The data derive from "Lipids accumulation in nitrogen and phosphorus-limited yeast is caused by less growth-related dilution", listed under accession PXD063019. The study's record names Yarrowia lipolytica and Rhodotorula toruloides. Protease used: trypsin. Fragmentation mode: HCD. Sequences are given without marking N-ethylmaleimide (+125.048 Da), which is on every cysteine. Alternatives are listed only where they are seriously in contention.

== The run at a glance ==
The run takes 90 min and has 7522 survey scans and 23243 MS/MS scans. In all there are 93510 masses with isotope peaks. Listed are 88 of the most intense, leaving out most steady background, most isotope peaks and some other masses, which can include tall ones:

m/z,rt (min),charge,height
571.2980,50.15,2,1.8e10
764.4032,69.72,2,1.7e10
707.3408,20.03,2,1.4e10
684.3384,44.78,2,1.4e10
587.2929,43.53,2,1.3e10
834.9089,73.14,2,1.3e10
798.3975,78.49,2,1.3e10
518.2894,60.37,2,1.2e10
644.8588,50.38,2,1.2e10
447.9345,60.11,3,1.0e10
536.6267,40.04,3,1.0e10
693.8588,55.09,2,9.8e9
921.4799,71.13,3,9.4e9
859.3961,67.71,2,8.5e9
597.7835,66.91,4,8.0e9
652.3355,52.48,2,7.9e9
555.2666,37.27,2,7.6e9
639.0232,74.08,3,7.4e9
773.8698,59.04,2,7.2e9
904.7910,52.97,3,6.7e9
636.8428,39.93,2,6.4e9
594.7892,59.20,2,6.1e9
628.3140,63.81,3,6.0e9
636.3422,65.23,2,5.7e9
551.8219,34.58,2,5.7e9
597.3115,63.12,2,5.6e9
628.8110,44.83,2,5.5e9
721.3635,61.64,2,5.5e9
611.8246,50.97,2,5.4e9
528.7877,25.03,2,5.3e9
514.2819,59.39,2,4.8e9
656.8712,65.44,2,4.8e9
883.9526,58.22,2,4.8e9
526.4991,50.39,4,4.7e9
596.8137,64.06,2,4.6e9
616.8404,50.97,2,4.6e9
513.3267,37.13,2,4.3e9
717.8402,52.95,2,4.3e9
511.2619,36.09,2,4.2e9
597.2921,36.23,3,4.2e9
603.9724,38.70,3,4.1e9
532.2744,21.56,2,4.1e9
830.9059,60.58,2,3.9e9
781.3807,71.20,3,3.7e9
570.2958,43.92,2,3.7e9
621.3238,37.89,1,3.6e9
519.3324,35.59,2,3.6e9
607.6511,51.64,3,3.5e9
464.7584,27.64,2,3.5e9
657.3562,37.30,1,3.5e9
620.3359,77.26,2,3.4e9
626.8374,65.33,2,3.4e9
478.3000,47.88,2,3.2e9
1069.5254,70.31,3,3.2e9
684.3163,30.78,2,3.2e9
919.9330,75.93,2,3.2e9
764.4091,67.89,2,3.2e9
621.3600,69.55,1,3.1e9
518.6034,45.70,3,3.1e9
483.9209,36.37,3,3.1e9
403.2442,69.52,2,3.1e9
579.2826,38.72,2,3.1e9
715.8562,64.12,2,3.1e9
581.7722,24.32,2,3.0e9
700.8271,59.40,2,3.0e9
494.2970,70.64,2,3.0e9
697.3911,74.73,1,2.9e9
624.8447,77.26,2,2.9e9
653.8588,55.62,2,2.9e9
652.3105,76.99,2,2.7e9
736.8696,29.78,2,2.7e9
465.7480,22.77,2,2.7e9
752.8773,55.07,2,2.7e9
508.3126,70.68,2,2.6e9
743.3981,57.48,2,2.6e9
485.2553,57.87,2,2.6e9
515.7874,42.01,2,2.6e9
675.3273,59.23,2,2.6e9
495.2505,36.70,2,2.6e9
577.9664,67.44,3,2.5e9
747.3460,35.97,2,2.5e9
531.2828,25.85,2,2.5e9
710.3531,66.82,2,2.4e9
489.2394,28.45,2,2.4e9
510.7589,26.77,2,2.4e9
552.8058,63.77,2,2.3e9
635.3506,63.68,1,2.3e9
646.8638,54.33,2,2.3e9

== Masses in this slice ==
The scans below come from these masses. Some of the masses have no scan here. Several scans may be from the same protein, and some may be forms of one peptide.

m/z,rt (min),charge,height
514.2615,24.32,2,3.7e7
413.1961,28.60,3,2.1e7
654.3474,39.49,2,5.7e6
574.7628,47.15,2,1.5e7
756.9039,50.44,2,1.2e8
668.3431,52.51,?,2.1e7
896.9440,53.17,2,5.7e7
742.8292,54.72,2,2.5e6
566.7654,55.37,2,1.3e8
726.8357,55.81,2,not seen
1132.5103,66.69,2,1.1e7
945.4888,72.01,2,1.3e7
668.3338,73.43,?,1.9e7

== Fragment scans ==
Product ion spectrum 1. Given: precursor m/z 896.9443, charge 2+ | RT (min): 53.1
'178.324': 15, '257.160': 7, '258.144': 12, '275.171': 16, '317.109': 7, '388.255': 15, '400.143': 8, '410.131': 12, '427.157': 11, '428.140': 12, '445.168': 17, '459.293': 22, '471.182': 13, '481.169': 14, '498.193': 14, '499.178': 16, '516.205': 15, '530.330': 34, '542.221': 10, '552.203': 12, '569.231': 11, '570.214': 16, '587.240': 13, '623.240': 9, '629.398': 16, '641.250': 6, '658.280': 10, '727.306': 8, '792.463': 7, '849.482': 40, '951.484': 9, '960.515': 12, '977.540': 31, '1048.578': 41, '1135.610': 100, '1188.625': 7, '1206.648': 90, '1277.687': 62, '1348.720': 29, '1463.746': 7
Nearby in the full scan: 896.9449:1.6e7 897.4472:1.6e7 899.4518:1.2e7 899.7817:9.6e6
Top hit: AGSNDAAASAQGYVAALQK [near certain, 99%]
Protein: RHTO0S08e01464g1_1 (RHTO0S_08e01464g, A0A061B1R1)
Ion assignments: y2 275.17, y3 388.26, y4 459.29, y5 530.33, y6 629.40, y7 792.46, y8 849.48, y9 977.54, y10 1048.58, y11 1135.61, y12 1206.65, y13 1277.69, y14 1348.72, y15 1463.75, b5 445.17, b6 516.21, b7 587.24, b8 658.28, y2-H2O 257.16, y2-NH3 258.14, y9-NH3 960.52, b5-H2O 427.16, b5-NH3 428.14, b6-H2O 498.19, b6-NH3 499.18, b7-H2O 569.23, b7-NH3 570.21, b8-NH3 641.25, b9-H2O 727.31, internal SND 317.11

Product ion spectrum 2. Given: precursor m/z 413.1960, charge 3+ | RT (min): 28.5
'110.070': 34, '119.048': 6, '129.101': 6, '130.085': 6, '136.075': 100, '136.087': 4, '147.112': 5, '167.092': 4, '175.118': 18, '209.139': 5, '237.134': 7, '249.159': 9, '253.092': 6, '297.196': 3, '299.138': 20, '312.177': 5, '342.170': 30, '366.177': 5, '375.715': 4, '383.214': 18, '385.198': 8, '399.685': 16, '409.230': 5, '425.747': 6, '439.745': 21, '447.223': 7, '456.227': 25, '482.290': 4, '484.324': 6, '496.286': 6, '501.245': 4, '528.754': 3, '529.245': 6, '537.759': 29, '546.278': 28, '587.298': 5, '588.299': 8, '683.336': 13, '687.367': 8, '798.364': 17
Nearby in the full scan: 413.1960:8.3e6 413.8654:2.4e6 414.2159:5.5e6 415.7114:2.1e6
Top hit: YYLDHYAHR [near certain, 99%]
Protein: Amidophosphoribosyltransferase (RHTO0S_07e06106g, A0A061AZL1)
Ion assignments: y1 175.12, y2 312.18, y3 383.21, y4 546.28, y5 683.34, y5^2 342.17, y6 798.36, y6^2 399.69, y7^2 456.23, y8^2 537.76, y4-NH3 529.25, y7-H2O^2 447.22, y8-H2O^2 528.75, a2 299.14, internal DH 253.09, internal LDH 366.18, immonium H 110.07, immonium Y 136.08

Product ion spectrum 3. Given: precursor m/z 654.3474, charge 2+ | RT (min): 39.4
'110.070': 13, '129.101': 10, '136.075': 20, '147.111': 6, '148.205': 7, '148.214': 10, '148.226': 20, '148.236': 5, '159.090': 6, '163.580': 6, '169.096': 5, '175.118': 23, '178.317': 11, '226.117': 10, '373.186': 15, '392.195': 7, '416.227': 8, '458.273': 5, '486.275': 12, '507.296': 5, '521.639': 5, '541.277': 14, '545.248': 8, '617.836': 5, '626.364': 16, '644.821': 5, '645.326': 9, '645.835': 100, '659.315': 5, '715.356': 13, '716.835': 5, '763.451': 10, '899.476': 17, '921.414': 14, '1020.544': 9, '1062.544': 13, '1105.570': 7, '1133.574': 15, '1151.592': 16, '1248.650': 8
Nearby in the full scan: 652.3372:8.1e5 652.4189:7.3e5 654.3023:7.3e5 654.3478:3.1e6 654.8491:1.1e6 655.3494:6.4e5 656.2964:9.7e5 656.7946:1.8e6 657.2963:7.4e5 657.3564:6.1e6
Top hit: RMQEVALAYAR [near certain, 99%]
Protein: Delta-aminolevulinic acid dehydratase (FGENESH: predicted gene_3.570, A0A0K3CBJ4)
Ion assignments: y1 175.12, y7 763.45, y9 1020.54, y10 1151.59, b4 545.25, b6 715.36, b8 899.48, b9 1062.54, b10 1133.57, y3-NH3 392.20, precursor-NH3^2 645.84, immonium Y 136.08

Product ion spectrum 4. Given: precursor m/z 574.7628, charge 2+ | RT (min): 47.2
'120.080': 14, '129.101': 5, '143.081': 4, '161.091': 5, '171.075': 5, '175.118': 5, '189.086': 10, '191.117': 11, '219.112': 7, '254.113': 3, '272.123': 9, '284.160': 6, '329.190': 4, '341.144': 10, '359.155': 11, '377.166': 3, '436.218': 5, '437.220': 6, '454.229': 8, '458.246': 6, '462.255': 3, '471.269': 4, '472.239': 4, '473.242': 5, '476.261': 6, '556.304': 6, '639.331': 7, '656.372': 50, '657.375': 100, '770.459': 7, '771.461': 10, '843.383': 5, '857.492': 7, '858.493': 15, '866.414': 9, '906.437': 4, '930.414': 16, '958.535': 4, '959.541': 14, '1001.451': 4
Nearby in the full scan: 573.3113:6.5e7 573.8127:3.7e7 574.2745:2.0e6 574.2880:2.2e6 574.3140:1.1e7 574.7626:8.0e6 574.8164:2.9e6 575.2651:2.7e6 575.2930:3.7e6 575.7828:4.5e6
Top hit: FASGM[+15.9949]YGPFR [near certain, 99%]
Protein: Delta-aminolevulinic acid dehydratase (FGENESH: predicted gene_3.570, A0A0K3CBJ4)
Ion assignments: y1 175.12, y4 476.26, y5 639.33, y7 843.38, y8 930.41, y9 1001.45, b2 219.11, y8-CH4SO 866.41, a2 191.12, immonium F 120.08

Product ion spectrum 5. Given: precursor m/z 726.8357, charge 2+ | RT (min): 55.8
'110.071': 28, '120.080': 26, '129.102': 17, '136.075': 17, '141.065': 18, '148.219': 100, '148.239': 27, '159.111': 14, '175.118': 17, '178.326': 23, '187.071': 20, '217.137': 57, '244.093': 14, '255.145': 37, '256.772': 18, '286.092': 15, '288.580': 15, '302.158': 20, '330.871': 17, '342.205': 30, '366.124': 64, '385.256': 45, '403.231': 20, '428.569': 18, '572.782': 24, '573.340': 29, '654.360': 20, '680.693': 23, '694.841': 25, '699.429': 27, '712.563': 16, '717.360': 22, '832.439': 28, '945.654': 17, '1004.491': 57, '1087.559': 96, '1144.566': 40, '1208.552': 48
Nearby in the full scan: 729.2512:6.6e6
Top hit: MLGM[+15.9949]GDMQGLVER [near certain, 99%]
Protein: signal-recognition-particle GTPase (FGENESH: predicted gene_3.628, A0A0K3CGN9)
Ion assignments: y1 175.12, y3 403.23, y5 573.34, y7 832.44, y9 1004.49, y11 1208.55, b3 302.16, a2 217.14, precursor-CH4SO^2 694.84, internal LVE 342.21

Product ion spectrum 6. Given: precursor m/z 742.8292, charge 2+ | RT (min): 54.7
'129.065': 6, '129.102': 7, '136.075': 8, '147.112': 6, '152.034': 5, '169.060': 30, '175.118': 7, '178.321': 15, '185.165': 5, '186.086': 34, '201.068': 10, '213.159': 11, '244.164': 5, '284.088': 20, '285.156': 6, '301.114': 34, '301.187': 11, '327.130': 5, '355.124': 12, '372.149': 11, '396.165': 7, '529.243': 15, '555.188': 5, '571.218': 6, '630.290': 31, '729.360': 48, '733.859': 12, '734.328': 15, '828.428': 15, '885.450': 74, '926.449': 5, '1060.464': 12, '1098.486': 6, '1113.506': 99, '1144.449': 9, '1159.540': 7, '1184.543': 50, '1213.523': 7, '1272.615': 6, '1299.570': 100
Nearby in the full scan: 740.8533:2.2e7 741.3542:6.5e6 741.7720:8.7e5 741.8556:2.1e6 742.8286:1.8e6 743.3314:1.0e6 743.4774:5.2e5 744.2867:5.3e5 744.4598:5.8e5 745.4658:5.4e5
Top hit: GQDACGVVTCGPK [near certain, 99%]
Protein: Amidophosphoribosyltransferase (RHTO0S_07e06106g, A0A061AZL1)
Ion assignments: y1 147.11, y2 244.16, y3 301.19, y4 529.24, y5 630.29, y6 729.36, y7 828.43, y8 885.45, y9 1113.51, y10 1184.54, y11 1299.57, b2 186.09, b3 301.11, b4 372.15, y1-H2O 129.10, b2-NH3 169.06, b3-NH3 284.09, b4-NH3 355.12

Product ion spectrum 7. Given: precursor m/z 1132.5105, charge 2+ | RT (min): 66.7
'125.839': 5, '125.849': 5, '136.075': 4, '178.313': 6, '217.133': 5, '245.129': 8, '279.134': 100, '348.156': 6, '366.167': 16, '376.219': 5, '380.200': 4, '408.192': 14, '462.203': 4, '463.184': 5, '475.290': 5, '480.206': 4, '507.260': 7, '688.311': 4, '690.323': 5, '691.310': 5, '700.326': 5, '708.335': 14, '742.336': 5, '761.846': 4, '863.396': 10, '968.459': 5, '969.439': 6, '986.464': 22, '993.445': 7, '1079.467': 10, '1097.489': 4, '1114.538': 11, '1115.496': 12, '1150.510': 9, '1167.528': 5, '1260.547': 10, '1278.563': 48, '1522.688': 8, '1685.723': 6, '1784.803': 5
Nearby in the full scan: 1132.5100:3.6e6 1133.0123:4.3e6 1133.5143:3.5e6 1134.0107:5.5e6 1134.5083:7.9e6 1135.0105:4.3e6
Top hit: YPTAGSSAQSEAQPFYVNSPY [very likely, 90%]
Protein: Amidophosphoribosyltransferase (RHTO0S_07e06106g, A0A061AZL1)
Ion assignments: y2 279.13, y3 366.17, y4 480.21, y6 742.34, y8 986.46, y9 1114.54, b9 863.40, b11 1079.47, b12 1150.51, b13 1278.56, b15 1522.69, b16 1685.72, b17 1784.80, y3-H2O 348.16, y4-H2O 462.20, y4-NH3 463.18, y8-H2O 968.46, y8-NH3 969.44, y9-NH3 1097.49, y10-H2O 1167.53, b13-H2O 1260.55, internal PF-CO 217.13, internal PF 245.13, internal PFY 408.19, internal PFYV 507.26, internal PFYVNS 708.34, immonium Y 136.08

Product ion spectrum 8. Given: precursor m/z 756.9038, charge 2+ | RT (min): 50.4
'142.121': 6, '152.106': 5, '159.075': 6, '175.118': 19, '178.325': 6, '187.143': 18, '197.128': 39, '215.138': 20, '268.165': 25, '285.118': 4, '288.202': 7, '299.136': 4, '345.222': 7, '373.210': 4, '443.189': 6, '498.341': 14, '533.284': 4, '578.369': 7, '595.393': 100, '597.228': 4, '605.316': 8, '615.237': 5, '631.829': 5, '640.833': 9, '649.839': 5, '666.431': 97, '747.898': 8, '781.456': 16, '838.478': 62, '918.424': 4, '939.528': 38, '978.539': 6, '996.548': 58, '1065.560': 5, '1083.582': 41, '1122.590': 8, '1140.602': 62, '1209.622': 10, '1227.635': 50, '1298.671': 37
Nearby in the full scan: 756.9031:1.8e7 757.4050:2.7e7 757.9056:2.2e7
Top hit: LTASGSGTGDAPPLLR [near certain, 99%]
Protein: glycogenin glucosyltransferase (FGENESH: predicted gene_5.218, A0A0K3CE13)
Ion assignments: y1 175.12, y2 288.20, y4 498.34, y5 595.39, y6 666.43, y7 781.46, y8 838.48, y9 939.53, y10 996.55, y11 1083.58, y12 1140.60, y13 1227.64, y14 1298.67, y14^2 649.84, b2 215.14, b4 373.21, b11 918.42, y5-NH3 578.37, y10-H2O 978.54, y11-H2O^2 533.28, y12-H2O 1122.59, y13-H2O 1209.62, y13-H2O^2 605.32, y14-H2O^2 640.83, b2-H2O 197.13, b3-H2O 268.17, a2 187.14, precursor-H2O^2 747.90, internal AS 159.08

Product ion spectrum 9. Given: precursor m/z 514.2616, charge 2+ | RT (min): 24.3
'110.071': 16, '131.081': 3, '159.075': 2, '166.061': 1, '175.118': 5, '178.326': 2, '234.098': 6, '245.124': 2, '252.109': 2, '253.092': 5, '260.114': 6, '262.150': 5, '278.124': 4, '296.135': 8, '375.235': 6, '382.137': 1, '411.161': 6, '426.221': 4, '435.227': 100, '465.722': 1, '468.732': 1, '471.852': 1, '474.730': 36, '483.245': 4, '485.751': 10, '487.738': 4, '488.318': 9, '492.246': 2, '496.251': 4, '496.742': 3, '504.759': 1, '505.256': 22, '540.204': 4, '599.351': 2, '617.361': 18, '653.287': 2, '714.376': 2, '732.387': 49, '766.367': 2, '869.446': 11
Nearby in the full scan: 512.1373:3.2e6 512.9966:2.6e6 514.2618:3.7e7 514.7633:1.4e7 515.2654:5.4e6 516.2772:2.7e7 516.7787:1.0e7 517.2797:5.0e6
Top hit: GTHDELLSR [near certain, 99%]
Protein: BY PROTMAP: gi|472584894|gb|EMS22469.1| ATP-binding cassette, subfamily B (MDR/TAP), member 1 [Rhodosporidium toruloides NP11] gi|647400971|emb|CDR46869.1| RHTO0S13e02740g1_1 [Rhodosporidium torulo... (FGENESH: predicted gene_18.8, A0A0K3CVY7)
Ion assignments: y1 175.12, y2 262.15, y3 375.24, y4 488.32, y5 617.36, y6 732.39, y7 869.45, y7^2 435.23, y8^2 485.75, b2 159.08, b3 296.14, b4 411.16, b5 540.20, b6 653.29, b7 766.37, y2-NH3 245.12, y5-H2O 599.35, y6-H2O 714.38, y7-H2O^2 426.22, b3-H2O 278.12, a2 131.08, precursor-H2O^2 505.26, internal HD 253.09, internal HDE 382.14, immonium H 110.07

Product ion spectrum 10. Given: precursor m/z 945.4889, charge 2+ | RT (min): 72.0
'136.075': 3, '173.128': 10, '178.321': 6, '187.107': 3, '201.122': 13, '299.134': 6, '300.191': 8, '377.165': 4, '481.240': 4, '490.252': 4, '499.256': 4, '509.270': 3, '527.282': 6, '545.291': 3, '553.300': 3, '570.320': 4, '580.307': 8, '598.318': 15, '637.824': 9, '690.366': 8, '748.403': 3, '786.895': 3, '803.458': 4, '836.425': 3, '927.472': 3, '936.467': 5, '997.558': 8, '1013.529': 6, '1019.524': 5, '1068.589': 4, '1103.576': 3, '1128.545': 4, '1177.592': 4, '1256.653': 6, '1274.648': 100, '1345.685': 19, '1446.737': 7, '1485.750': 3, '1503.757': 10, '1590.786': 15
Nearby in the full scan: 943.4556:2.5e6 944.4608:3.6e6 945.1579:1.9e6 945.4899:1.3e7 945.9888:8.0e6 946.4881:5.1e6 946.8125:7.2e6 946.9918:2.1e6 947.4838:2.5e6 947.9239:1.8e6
Top hit: SLVSGTAPSATDLSLLDDK [near certain, 99%]
Protein: DM2 domain-containing protein (AAT19DRAFT_12734, A0A2T0ACH5)
Ion assignments: y3 377.17, y4 490.25, y6 690.37, y7 803.46, y9 1019.52, y11 1177.59, y12 1274.65, y12^2 637.82, y13 1345.69, y14 1446.74, y15 1503.76, y16 1590.79, b2 201.12, b3 300.19, b6 545.29, y12-H2O 1256.65, y15-H2O 1485.75, y16-H2O^2 786.90, y17-H2O^2 836.43, b6-H2O 527.28, b7-H2O 598.32, a2 173.13, internal VS 187.11

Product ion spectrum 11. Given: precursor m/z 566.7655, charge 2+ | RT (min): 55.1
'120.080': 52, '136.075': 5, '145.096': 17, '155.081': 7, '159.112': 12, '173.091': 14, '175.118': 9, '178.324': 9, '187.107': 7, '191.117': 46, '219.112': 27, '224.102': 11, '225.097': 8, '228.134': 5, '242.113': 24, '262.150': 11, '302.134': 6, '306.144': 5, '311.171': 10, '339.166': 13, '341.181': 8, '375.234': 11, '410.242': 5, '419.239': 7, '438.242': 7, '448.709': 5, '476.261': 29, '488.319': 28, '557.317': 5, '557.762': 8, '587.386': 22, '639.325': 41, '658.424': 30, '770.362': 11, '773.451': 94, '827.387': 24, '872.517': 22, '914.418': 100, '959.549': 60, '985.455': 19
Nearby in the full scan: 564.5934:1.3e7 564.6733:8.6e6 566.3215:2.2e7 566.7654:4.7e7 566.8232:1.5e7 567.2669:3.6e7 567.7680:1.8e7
Compared with scan 4, the neutral mass is about 15.99 Da lighter. Shared peaks include that scan's b2, y1, y4 and y5. Shifted by that mass: scan 4's y7 to 827.39, y8 to 914.42, y9 to 985.46.
Top hit: FASGMYGPFR [near certain, 99%]
Protein: Delta-aminolevulinic acid dehydratase (FGENESH: predicted gene_3.570, A0A0K3CBJ4)
Ion assignments: y1 175.12, y3 419.24, y4 476.26, y5 639.33, y6 770.36, y7 827.39, y8 914.42, y9 985.46, b2 219.11, b3 306.14, y8-H2O^2 448.71, a2 191.12, precursor-H2O^2 557.76, internal GP 155.08, immonium F 120.08, immonium Y 136.08
Further peaks fit a co-eluting peptide: ATSVDAVLLSR [z=2] - b2 173.09, y2 262.15, y3 375.23, y4 488.32, y5 587.39, y6 658.42, y7 773.45, y8 872.52, y9 959.55

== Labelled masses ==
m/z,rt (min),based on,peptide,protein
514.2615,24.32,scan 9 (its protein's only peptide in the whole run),GTHDELLSR,"BY PROTMAP: gi|472584894|gb|EMS22469.1| ATP-binding cassette, subfamily B (MDR/TAP), member 1 [Rhodosporidium toruloides NP11] gi|647400971|emb|CDR46869.1| RHTO0S13e02740g1_1 [Rhodosporidium torulo... (A0A0K3CVY7) (rests on one peptide)"
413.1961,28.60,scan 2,YYLDHYAHR,Amidophosphoribosyltransferase (A0A061AZL1)
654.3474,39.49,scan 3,RMQEVALAYAR,Delta-aminolevulinic acid dehydratase (A0A0K3CBJ4)
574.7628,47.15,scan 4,FASGM[+15.9949]YGPFR,Delta-aminolevulinic acid dehydratase (A0A0K3CBJ4)
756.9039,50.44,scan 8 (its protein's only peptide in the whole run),LTASGSGTGDAPPLLR,glycogenin glucosyltransferase (A0A0K3CE13) (rests on one peptide)
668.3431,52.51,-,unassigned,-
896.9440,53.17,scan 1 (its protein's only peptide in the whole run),AGSNDAAASAQGYVAALQK,RHTO0S08e01464g1_1 (A0A061B1R1) (rests on one peptide)
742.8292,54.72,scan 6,GQDACGVVTCGPK,Amidophosphoribosyltransferase (A0A061AZL1)
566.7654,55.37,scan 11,FASGMYGPFR,Delta-aminolevulinic acid dehydratase (A0A0K3CBJ4)
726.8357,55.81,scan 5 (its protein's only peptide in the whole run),MLGM[+15.9949]GDMQGLVER,signal-recognition-particle GTPase (A0A0K3CGN9) (rests on one peptide)
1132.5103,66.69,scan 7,YPTAGSSAQSEAQPFYVNSPY,Amidophosphoribosyltransferase (A0A061AZL1)
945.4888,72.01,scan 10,SLVSGTAPSATDLSLLDDK,DM2 domain-containing protein (A0A2T0ACH5)
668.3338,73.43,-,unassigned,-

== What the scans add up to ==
- Scans 2, 6 and 7: 3 peptides of Amidophosphoribosyltransferase (RHTO0S_07e06106g, A0A061AZL1). These scans cover residues 30-42, 77-97 and 115-123 of its 566 residues.
- Scans 3, 4 and 11: 2 peptides of Delta-aminolevulinic acid dehydratase (FGENESH: predicted gene_3.570, A0A0K3CBJ4). These scans cover residues 166-176 and 217-226 of its 1732 residues.